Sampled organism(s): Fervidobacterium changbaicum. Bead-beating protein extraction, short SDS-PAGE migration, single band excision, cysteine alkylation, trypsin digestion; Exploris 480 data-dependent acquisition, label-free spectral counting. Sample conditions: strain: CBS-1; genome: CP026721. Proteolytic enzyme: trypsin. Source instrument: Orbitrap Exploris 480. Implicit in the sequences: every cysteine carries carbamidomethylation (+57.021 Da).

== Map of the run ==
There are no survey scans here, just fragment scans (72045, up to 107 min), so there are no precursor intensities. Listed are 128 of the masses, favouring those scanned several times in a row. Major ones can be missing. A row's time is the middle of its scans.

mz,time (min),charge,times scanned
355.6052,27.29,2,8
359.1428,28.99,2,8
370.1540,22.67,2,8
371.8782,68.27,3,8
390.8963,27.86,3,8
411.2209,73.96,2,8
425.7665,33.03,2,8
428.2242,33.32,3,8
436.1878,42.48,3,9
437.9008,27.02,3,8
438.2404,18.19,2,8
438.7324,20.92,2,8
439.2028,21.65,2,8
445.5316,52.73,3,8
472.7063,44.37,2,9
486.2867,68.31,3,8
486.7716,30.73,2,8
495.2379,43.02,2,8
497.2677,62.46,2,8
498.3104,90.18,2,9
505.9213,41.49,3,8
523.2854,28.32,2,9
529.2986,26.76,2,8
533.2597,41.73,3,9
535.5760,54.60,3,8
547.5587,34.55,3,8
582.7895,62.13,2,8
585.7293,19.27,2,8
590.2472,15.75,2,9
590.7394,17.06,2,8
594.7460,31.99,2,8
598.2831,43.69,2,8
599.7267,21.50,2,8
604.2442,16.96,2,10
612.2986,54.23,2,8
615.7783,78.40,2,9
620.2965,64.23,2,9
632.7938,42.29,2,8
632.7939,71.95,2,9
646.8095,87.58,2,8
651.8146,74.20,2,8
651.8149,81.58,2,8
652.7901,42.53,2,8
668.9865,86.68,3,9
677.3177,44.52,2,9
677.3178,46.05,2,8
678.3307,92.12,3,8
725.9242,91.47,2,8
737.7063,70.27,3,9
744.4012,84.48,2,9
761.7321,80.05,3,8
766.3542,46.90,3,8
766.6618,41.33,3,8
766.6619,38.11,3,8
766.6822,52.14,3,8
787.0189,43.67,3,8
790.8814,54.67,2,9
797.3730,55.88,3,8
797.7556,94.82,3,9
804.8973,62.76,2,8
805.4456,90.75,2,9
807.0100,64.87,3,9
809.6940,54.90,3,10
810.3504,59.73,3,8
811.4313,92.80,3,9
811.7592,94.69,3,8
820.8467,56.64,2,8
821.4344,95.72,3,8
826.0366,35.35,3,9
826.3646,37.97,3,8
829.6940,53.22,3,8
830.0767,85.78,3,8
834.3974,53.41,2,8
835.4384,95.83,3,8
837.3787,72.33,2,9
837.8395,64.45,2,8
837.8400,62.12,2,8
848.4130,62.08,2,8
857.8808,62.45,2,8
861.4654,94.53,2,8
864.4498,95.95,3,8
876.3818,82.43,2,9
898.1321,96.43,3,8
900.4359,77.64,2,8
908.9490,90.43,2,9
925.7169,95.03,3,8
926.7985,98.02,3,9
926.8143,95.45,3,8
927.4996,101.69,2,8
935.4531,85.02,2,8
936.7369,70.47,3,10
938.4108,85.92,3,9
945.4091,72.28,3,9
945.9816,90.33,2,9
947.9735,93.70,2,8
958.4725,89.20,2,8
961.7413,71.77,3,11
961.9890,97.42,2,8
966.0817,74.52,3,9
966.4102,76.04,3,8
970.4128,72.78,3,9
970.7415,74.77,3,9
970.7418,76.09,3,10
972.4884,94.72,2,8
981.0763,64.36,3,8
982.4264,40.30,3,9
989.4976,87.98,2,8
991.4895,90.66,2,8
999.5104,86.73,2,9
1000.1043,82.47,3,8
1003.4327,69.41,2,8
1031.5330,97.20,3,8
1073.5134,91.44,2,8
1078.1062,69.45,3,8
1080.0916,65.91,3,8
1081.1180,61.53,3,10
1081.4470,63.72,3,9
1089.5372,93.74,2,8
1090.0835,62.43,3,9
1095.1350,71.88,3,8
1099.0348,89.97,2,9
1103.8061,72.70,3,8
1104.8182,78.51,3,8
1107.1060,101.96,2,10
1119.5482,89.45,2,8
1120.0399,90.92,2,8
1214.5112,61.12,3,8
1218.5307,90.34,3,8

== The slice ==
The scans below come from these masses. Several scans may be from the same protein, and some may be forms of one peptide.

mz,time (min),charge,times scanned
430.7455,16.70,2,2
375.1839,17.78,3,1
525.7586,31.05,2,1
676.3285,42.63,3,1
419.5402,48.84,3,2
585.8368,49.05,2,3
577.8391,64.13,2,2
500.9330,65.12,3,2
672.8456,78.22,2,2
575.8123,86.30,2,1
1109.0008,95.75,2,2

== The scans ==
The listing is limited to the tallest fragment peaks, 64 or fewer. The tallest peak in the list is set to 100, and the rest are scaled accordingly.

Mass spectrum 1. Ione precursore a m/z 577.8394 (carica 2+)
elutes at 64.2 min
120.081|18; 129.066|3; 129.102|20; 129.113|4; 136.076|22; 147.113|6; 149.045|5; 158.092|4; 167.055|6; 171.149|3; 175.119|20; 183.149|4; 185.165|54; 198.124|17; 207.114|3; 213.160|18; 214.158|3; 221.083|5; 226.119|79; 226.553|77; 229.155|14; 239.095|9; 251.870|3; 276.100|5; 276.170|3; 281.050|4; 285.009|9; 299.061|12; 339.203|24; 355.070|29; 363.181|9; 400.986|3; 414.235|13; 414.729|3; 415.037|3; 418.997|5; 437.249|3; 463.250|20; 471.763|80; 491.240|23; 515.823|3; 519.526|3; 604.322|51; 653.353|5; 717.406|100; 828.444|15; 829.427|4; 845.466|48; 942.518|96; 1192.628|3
Assigned peaks:
y6: 717.406
y8: 942.518
y8²⁺: 471.763
int. PQ: 226.119
a2: 185.165
y5: 604.322
y7: 845.466
int. PQI: 339.203
y4: 491.240
y8-NH3²⁺: 463.250
y1: 175.119
b2: 213.160
int. PQ-CO: 198.124
y7-NH3: 828.444
y3: 363.181
imm R: 129.113
y1-NH3: 158.092
Leading candidate: IVPQIIQGMR
Match confidence: confident

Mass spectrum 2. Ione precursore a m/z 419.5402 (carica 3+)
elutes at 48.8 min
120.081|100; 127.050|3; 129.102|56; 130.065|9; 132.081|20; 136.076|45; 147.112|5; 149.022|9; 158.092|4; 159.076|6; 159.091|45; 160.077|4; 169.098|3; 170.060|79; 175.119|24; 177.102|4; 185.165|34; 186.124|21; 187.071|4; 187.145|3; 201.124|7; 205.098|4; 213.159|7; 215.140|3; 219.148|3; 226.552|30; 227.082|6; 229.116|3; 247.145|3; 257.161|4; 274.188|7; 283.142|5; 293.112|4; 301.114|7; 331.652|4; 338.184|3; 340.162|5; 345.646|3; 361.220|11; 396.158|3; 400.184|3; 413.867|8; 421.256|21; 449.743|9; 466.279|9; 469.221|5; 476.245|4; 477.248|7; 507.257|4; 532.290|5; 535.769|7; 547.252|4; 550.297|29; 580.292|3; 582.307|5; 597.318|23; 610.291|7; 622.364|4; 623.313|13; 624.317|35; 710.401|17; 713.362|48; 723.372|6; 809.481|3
Assigned peaks:
imm F: 120.081
y5: 713.362
imm W: 159.091
imm Y: 136.076
y4: 550.297
y1: 175.119
y3: 421.256
int. GK: 186.124
y7²⁺: 449.743
p-NH3³⁺: 413.867
y9²⁺: 535.769
y2: 274.188
y4-H2O: 532.290
int. YE: 293.112
y8²⁺: 507.257
y1-NH3: 158.092
y2-NH3: 257.161
int. FV: 247.145
int. FV-CO: 219.148
b6-NH3²⁺: 345.646
Leading candidate: WGDGKYEFVR
Match confidence: confident
Another precursor seems to contribute: FGENVLMYRK, 3+, precursor 419.55. Ions: y1 147.112, b2 205.098, y3 466.279, b5 547.252, y4 597.318, y5 710.401

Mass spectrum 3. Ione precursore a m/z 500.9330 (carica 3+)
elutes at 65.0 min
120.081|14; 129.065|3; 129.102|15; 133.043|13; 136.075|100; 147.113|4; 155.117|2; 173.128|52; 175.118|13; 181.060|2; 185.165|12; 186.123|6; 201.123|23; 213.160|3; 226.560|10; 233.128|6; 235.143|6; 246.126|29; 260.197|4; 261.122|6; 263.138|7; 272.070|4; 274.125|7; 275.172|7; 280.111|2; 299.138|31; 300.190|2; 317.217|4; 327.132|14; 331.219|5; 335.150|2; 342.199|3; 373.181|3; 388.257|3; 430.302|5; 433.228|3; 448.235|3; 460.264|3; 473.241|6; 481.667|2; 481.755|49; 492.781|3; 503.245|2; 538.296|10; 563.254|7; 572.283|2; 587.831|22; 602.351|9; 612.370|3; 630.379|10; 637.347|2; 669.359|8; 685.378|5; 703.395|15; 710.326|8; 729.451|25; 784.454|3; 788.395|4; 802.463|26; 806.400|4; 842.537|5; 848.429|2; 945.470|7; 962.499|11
Assigned peaks:
imm Y: 136.075
y7²⁺: 481.755
a2: 299.138
y9²⁺: 587.831
b2: 327.132
y1: 175.118
int. VI-CO: 185.165
y7: 962.499
y8²⁺: 538.296
y10²⁺: 669.359
y7-NH3: 945.470
int. YV: 263.138
y7-NH3²⁺: 473.241
int. PY: 261.122
int. PY-CO: 233.128
int. YV-CO: 235.143
y2: 331.219
int. PYIEER: 788.395
y3: 460.264
int. VI: 213.160
y6²⁺: 433.228
y6-NH3: 848.429
y4-NH3: 572.283
int. PYIE: 503.245
Leading candidate: YYVIPYIEERR
Match confidence: confident

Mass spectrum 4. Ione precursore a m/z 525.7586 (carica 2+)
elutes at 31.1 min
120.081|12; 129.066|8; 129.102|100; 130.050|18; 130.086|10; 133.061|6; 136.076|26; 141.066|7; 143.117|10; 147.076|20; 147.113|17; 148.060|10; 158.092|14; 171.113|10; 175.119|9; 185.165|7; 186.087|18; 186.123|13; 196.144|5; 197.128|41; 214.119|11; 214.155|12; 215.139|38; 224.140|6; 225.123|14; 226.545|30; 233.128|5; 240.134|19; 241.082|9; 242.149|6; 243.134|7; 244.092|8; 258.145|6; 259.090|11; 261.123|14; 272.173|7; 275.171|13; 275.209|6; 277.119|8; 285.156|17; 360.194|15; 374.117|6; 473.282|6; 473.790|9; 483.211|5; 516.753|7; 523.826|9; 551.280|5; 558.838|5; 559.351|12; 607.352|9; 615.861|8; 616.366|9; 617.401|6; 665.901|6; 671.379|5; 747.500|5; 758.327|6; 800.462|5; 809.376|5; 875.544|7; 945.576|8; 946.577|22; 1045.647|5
Assigned peaks:
y1: 147.076
y1-NH3: 130.050
b2-NH3: 225.123
y2: 275.171
imm F: 120.081
a2: 214.155
y1-H2O: 129.066
p-H2O²⁺: 516.753
b6-H2O: 758.327
y2-NH3: 258.145
b2-H2O: 224.140
b2: 242.149
y4: 551.280
y6: 809.376
b4-NH3: 483.211
Leading candidate: QLEEFEKQ
Match confidence: fairly confident

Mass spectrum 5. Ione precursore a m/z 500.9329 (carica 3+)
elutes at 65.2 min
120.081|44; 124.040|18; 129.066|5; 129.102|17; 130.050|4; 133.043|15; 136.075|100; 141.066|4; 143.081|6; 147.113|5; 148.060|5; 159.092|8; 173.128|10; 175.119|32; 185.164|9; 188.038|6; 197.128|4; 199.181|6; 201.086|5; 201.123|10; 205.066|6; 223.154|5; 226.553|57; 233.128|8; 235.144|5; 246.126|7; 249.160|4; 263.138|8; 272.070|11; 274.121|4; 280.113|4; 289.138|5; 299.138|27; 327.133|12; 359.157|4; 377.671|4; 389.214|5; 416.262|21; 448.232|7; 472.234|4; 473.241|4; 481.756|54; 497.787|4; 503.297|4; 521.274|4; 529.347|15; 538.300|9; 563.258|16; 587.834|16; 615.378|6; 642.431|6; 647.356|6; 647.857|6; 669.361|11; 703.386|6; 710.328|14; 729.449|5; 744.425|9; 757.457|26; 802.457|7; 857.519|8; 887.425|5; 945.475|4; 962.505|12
Same precursor as scan 3 and at about the same time. Shared peaks include scan 3's b2, y1, y7, y7²⁺, y8²⁺, y9²⁺ and y10²⁺.
Assigned peaks:
imm Y: 136.075
y7²⁺: 481.756
y1: 175.119
a2: 299.138
y9²⁺: 587.834
b2: 327.133
y7: 962.505
y10²⁺: 669.361
y8²⁺: 538.300
y7-NH3²⁺: 473.241
b4-H2O: 521.274
y7-NH3: 945.475
Leading candidate: YYVIPYIEERR
Match confidence: confident

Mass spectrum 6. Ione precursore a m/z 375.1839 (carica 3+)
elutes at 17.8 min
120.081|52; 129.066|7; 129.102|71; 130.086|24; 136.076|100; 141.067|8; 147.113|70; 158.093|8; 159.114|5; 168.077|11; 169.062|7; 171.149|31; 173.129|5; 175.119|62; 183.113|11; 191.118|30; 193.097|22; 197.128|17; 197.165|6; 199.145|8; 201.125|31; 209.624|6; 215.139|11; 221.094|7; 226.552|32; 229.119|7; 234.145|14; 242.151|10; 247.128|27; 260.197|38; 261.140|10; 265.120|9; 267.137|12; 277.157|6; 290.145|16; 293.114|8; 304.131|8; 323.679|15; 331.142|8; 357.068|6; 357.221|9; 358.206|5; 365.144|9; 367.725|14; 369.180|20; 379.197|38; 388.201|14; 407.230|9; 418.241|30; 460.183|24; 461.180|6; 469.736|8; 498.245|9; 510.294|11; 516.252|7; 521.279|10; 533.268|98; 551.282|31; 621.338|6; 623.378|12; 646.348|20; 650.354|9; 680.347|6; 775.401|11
Assigned peaks:
imm Y: 136.076
y4: 533.268
y1: 175.119
y6-H2O²⁺: 379.197
int. ID-CO: 201.125
y3: 418.241
b4-H2O: 460.183
int. GY-CO: 193.097
p-H2O³⁺: 369.180
y5: 646.348
y2: 290.145
y5²⁺: 323.679
y6²⁺: 388.201
y4²⁺: 267.137
y6: 775.401
b2-H2O: 168.077
y8²⁺: 498.245
int. YE-CO: 265.120
int. YE: 293.114
a2: 158.093
b3-H2O: 331.142
y7²⁺: 469.736
int. GY: 221.094
b2-NH3: 169.062
int. ID: 229.119
y3²⁺: 209.624
Leading candidate: QGYEIDKDR
Match confidence: confident

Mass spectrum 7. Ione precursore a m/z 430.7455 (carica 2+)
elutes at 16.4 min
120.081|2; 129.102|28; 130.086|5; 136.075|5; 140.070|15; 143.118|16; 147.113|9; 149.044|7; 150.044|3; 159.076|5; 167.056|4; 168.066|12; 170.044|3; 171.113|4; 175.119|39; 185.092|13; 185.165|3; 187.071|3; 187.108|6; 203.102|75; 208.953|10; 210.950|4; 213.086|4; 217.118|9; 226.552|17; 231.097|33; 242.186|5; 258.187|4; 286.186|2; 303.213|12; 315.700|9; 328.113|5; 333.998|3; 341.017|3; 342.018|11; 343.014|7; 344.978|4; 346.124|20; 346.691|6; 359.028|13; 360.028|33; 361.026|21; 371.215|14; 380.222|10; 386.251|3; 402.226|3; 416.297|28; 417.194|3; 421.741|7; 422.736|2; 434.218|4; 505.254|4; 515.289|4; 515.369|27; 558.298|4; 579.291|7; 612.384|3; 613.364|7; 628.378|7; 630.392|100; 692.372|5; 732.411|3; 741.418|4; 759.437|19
Assigned peaks:
y5: 630.392
a2: 203.102
y1: 175.119
b2: 231.097
y3: 416.297
y4: 515.369
b3: 346.124
y6: 759.437
y6-H2O²⁺: 371.215
y2: 303.213
y6²⁺: 380.222
y5²⁺: 315.700
y5-NH3: 613.364
p-H2O²⁺: 421.741
int. LK: 242.186
b3-H2O: 328.113
y6-H2O: 741.418
y4²⁺: 258.187
b2-H2O: 213.086
y5-H2O: 612.384
y2-NH3: 286.186
Leading candidate: TEDVLKR
Match confidence: confident

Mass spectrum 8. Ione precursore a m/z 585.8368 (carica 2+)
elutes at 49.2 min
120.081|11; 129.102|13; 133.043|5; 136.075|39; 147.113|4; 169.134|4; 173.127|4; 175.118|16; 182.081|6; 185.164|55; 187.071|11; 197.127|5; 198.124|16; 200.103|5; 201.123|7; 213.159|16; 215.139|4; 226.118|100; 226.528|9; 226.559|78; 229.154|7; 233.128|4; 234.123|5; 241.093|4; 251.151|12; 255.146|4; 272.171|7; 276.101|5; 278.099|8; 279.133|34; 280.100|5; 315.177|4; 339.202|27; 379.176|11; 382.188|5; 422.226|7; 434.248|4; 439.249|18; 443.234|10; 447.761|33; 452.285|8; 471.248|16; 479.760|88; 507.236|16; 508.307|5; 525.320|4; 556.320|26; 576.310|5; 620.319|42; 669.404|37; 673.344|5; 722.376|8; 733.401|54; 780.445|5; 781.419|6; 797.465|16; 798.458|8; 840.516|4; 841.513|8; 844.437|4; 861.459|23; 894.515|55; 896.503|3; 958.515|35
Relative to scan 1, this peptide measures about 15.99 Da heavier. Recurring here: scan 1's b2 and y1. Shifted by that mass: that scan's y3 to 379.176, y4 to 507.236, y5 to 620.319, y6 to 733.401, y7 to 861.459.
Assigned peaks:
y8²⁺: 479.760
y8-CH4SO: 894.515
a2: 185.164
y6: 733.401
y5: 620.319
y6-CH4SO: 669.404
y8: 958.515
y8-CH4SO²⁺: 447.761
int. PQI: 339.202
y5-CH4SO: 556.320
y7: 861.459
b2: 213.159
y8-NH3²⁺: 471.248
y1: 175.118
y4: 507.236
y7-CH4SO: 797.465
y3: 379.176
y4-CH4SO: 443.234
int. PQII: 452.285
y3-CH4SO: 315.177
y7-NH3: 844.437
Leading candidate: IVPQIIQGM(ox)R
Match confidence: confident

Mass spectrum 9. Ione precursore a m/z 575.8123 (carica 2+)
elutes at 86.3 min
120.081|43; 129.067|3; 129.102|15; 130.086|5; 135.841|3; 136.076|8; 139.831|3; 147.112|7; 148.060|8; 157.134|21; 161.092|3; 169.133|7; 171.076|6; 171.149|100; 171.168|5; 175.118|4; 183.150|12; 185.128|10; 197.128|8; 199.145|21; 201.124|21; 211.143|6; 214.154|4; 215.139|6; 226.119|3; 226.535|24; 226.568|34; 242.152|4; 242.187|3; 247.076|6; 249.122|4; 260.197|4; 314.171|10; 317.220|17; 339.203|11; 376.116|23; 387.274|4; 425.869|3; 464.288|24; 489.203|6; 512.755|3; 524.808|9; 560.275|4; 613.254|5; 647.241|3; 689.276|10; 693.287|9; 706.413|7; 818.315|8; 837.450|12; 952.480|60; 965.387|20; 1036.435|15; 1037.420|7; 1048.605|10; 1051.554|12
Assigned peaks:
a2: 171.149
y8: 952.480
imm F: 120.081
y4: 464.288
int. DME: 376.116
b2: 199.145
y3: 317.220
y1-H2O: 129.102
y9: 1051.554
y7: 837.450
b3: 314.171
y1: 147.112
y6: 706.413
int. DMEI: 489.203
int. DM: 247.076
y1-NH3: 130.086
y2: 260.197
y2-H2O: 242.187
Leading candidate: VVDMEIFGLK
Match confidence: confident

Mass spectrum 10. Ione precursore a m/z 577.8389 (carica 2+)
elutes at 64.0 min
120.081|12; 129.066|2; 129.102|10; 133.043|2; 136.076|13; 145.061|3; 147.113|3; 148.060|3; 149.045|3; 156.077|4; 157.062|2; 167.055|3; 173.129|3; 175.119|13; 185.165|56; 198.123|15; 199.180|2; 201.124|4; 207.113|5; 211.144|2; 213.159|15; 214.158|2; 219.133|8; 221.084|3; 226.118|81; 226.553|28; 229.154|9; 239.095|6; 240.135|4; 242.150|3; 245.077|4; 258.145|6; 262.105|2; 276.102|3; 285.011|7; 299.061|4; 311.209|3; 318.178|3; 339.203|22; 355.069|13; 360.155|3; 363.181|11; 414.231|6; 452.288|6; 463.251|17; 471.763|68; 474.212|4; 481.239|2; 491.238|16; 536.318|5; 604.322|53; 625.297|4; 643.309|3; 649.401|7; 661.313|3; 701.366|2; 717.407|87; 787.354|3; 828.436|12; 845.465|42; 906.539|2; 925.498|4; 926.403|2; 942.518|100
Same precursor as scan 1 and at about the same time. Recurring here: scan 1's y1, y3, y4, y5, y6, y7, y8 and y8²⁺.
Assigned peaks:
y8: 942.518
y6: 717.407
int. PQ: 226.118
y8²⁺: 471.763
a2: 185.165
y5: 604.322
y7: 845.465
int. PQI: 339.203
y8-NH3²⁺: 463.251
y4: 491.238
b2: 213.159
int. PQ-CO: 198.123
y1: 175.119
y7-NH3: 828.436
y3: 363.181
int. PQII: 452.288
y4-NH3: 474.212
y8-NH3: 925.498
int. QI: 242.150
Leading candidate: IVPQIIQGMR
Match confidence: confident

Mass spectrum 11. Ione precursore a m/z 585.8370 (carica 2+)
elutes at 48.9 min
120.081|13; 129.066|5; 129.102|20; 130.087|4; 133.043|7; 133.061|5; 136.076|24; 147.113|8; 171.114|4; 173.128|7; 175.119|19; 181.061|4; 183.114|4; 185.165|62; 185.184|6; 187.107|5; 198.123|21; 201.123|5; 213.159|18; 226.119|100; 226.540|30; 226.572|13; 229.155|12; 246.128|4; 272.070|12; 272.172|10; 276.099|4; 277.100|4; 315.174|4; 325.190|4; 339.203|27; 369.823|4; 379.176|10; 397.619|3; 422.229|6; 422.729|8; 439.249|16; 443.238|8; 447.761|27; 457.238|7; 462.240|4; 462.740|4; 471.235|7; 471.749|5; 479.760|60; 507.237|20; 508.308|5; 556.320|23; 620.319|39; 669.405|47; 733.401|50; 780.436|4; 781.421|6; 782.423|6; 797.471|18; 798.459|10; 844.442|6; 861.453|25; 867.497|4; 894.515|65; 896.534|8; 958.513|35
The same precursor as scan 8 and at about the same time. The peaks in common include scan 8's y1, y3, y4, y5, y6, y7, y8 and y8²⁺.
Assigned peaks:
y8-CH4SO: 894.515
a2: 185.165
y8²⁺: 479.760
y6: 733.401
y6-CH4SO: 669.405
y5: 620.319
y8: 958.513
y8-CH4SO²⁺: 447.761
int. PQI: 339.203
y7: 861.453
y5-CH4SO: 556.320
y4: 507.237
y1: 175.119
b2: 213.159
y3: 379.176
y4-CH4SO: 443.238
y7-NH3: 844.442
int. VPQ: 325.190
Leading candidate: IVPQIIQGM(ox)R
Match confidence: confident

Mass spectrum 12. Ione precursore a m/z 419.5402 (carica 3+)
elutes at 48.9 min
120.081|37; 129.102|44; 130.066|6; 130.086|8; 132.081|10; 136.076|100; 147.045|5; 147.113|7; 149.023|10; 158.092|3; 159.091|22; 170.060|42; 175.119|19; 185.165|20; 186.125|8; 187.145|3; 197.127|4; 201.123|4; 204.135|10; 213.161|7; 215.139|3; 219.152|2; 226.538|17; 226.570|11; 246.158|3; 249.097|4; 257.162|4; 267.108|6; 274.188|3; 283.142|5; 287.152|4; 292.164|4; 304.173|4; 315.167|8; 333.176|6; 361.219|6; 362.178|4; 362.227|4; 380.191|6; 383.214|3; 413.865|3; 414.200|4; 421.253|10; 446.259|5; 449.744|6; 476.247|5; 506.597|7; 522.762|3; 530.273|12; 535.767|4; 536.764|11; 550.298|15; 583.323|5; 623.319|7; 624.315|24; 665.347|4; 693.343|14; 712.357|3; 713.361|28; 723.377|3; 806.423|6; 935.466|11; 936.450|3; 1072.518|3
The same precursor as scan 2 and at about the same time. The peaks in common include scan 2's y1, y2, y3, y4, y5, y7²⁺ and y9²⁺.
Assigned peaks:
imm Y: 136.076
imm F: 120.081
y5: 713.361
imm W: 159.091
y1: 175.119
y4: 550.298
y3: 421.253
y7²⁺: 449.744
y9²⁺: 535.767
y2-NH3: 257.162
y2: 274.188
y1-NH3: 158.092
p-NH3³⁺: 413.865
Leading candidate: WGDGKYEFVR
Match confidence: confident

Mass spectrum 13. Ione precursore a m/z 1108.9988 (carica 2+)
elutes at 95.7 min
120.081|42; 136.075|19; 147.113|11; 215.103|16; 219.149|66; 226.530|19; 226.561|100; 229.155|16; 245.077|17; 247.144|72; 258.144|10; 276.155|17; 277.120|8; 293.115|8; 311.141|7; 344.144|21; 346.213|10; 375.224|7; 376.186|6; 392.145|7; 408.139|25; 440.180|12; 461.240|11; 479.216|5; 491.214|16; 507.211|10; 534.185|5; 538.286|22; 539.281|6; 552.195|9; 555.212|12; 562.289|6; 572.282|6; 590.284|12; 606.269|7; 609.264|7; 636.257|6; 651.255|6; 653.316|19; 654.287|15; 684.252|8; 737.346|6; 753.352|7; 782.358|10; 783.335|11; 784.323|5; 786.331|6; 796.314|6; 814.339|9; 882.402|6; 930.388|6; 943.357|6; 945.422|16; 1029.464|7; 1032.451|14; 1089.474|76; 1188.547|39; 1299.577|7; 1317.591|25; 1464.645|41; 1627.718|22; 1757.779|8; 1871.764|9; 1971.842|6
Assigned peaks:
y9: 1089.474
b2: 247.144
a2: 219.149
imm F: 120.081
y12: 1464.645
y10: 1188.547
int. DEY: 408.139
y11: 1317.591
y4: 538.286
y13: 1627.718
int. VDE: 344.144
y5: 653.316
imm Y: 136.075
int. DE: 245.077
y2: 276.155
y7: 945.422
int. VD: 215.103
y8: 1032.451
int. DEYF: 555.212
int. EYF: 440.180
b5: 590.284
b4: 461.240
y1: 147.113
int. VDEY: 507.211
b3: 346.213
y6: 782.358
y2-H2O: 258.144
int. FE: 277.120
int. EY: 293.115
y11-H2O: 1299.577
b8: 1029.464
int. YF: 311.141
b6: 753.352
y3: 375.224
a5: 562.289
b7-H2O: 882.402
int. FEV: 376.186
Leading candidate: FVVDEYFEVGSYEDYVEK
Match confidence: confident

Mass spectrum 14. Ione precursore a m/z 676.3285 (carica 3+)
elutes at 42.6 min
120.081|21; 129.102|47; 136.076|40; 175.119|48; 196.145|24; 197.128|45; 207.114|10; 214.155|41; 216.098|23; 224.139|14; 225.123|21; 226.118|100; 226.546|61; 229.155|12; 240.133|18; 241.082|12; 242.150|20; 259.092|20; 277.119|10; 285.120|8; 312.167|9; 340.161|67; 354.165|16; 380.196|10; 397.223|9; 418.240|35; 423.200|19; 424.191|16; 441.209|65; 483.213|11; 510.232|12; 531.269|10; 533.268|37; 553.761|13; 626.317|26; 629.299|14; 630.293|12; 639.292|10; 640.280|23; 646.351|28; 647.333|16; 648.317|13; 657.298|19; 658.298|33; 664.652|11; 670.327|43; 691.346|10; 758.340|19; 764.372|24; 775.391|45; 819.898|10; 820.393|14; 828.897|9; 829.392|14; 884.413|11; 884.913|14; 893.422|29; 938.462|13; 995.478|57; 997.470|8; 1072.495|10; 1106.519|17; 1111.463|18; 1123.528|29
Compared with scan 6, the neutral mass is about 903.43 Da heavier. Recurring here: that scan's y1, y3, y4, y5 and y6.
Assigned peaks:
y8: 995.478
y1: 175.119
y6: 775.391
p-H2O³⁺: 670.327
a2: 214.155
imm Y: 136.076
y4: 533.268
y3: 418.240
y9: 1123.528
y14²⁺: 893.422
y5: 646.351
y10²⁺: 626.317
y12²⁺: 764.372
b2-NH3: 225.123
imm F: 120.081
int. EE: 259.092
b2: 242.150
b6-H2O: 758.340
y9-NH3: 1106.519
b3-NH3: 354.165
b2-H2O: 224.139
y13-NH3²⁺: 820.393
b5-H2O: 629.299
y14-NH3²⁺: 884.913
y13²⁺ isotope: 829.392
y7: 938.462
y9-NH3²⁺: 553.761
int. EE-H2O: 241.082
b4-NH3: 483.213
y14-H2O²⁺: 884.413
b9-NH3: 1072.495
int. EF: 277.119
y13-H2O²⁺: 819.898
y13²⁺: 828.897
Leading candidate: QLEEFEKQGYEIDKDR
Match confidence: confident

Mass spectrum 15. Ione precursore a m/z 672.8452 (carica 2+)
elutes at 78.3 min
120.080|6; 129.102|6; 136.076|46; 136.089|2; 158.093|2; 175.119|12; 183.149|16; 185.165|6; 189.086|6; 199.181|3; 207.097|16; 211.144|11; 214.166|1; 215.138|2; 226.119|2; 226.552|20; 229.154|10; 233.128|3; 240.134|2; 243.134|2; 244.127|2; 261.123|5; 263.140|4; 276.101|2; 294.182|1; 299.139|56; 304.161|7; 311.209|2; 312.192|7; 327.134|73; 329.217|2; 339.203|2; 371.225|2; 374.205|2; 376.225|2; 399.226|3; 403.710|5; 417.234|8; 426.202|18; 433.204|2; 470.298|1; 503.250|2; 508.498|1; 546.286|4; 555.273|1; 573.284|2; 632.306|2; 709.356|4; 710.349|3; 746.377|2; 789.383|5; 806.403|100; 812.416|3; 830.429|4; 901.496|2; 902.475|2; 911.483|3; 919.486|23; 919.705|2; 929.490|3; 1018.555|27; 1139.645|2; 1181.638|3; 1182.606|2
Relative to scan 5, this peptide measures about 156.10 Da lighter. Shared peaks include scan 5's b2 and y1. Moved by the same mass, divided by the ion's charge: that scan's y7 to 806.403 (y6 here), y7²⁺ to 403.710 (y6²⁺ here).
Assigned peaks:
y6: 806.403
b2: 327.134
a2: 299.139
imm Y: 136.076
y8: 1018.555
y7: 919.486
b3: 426.202
int. IP-CO: 183.149
y1: 175.119
int. IP: 211.144
y2: 304.161
y6²⁺: 403.710
y6-NH3: 789.383
int. PY: 261.123
y5: 709.356
int. YV: 263.140
y4: 546.286
int. PY-CO: 233.128
y3: 433.204
int. IPY: 374.205
int. IE: 243.134
int. PYIE: 503.250
int. IE-CO: 215.138
int. YVI: 376.225
y1-NH3: 158.093
Leading candidate: YYVIPYIEER
Match confidence: confident

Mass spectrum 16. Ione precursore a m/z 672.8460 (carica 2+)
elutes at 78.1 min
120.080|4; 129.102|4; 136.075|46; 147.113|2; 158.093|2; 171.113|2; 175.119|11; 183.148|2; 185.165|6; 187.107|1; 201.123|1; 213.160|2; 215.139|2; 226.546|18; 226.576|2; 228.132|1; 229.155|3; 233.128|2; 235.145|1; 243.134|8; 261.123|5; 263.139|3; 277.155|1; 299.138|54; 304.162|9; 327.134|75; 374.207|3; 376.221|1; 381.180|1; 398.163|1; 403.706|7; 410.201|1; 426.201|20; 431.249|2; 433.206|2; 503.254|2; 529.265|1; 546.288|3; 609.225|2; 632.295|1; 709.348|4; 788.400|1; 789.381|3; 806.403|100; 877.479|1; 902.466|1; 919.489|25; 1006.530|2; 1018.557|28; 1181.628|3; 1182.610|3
Same precursor as scan 15 and at about the same time. The peaks in common include that scan's y2, y3, y4, y5, y6, y6²⁺, y7 and y8.
Assigned peaks:
y6: 806.403
b2: 327.134
a2: 299.138
imm Y: 136.075
y8: 1018.557
y7: 919.489
b3: 426.201
y1: 175.119
y2: 304.162
int. IE: 243.134
y6²⁺: 403.706
int. VI-CO: 185.165
int. PY: 261.123
y5: 709.348
y6-NH3: 789.381
int. IPY: 374.207
y4: 546.288
y9: 1181.628
int. YV: 263.139
int. PY-CO: 233.128
int. PYIE: 503.254
y3: 433.206
int. VI: 213.160
y1-NH3: 158.093
int. IE-CO: 215.139
int. YI: 277.155
int. PYIEE: 632.295
y7-NH3: 902.466
int. YV-CO: 235.145
y4-NH3: 529.265
int. YVI: 376.221
y6-H2O: 788.400
Leading candidate: YYVIPYIEER
Match confidence: confident

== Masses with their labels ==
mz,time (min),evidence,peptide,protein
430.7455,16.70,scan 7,TEDVLKR,glyS
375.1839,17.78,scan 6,QGYEIDKDR,glyS
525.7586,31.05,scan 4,QLEEFEKQ,glyS
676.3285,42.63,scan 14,QLEEFEKQGYEIDKDR,glyS
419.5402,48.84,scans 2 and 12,WGDGKYEFVR,glyS
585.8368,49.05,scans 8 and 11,IVPQIIQGM(ox)R,glyS
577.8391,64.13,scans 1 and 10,IVPQIIQGMR,glyS
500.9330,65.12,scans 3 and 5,YYVIPYIEERR,glyS
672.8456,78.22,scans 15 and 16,YYVIPYIEER,glyS
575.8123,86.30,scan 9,VVDMEIFGLK,glyS
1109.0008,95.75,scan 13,FVVDEYFEVGSYEDYVEK,glyS

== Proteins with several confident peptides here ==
- Scans 1, 2, 3, 4, 5, 6, 7, 8, 9, 10, 11, 12, 13, 14, 15 and 16: 10 peptides of Glycine--tRNA ligase beta subunit (glyS, A0ABX5QR21). These scans cover residues 121-137, 144-153, 166-175, 185-202, 206-216 and 222-237 of its 673 residues.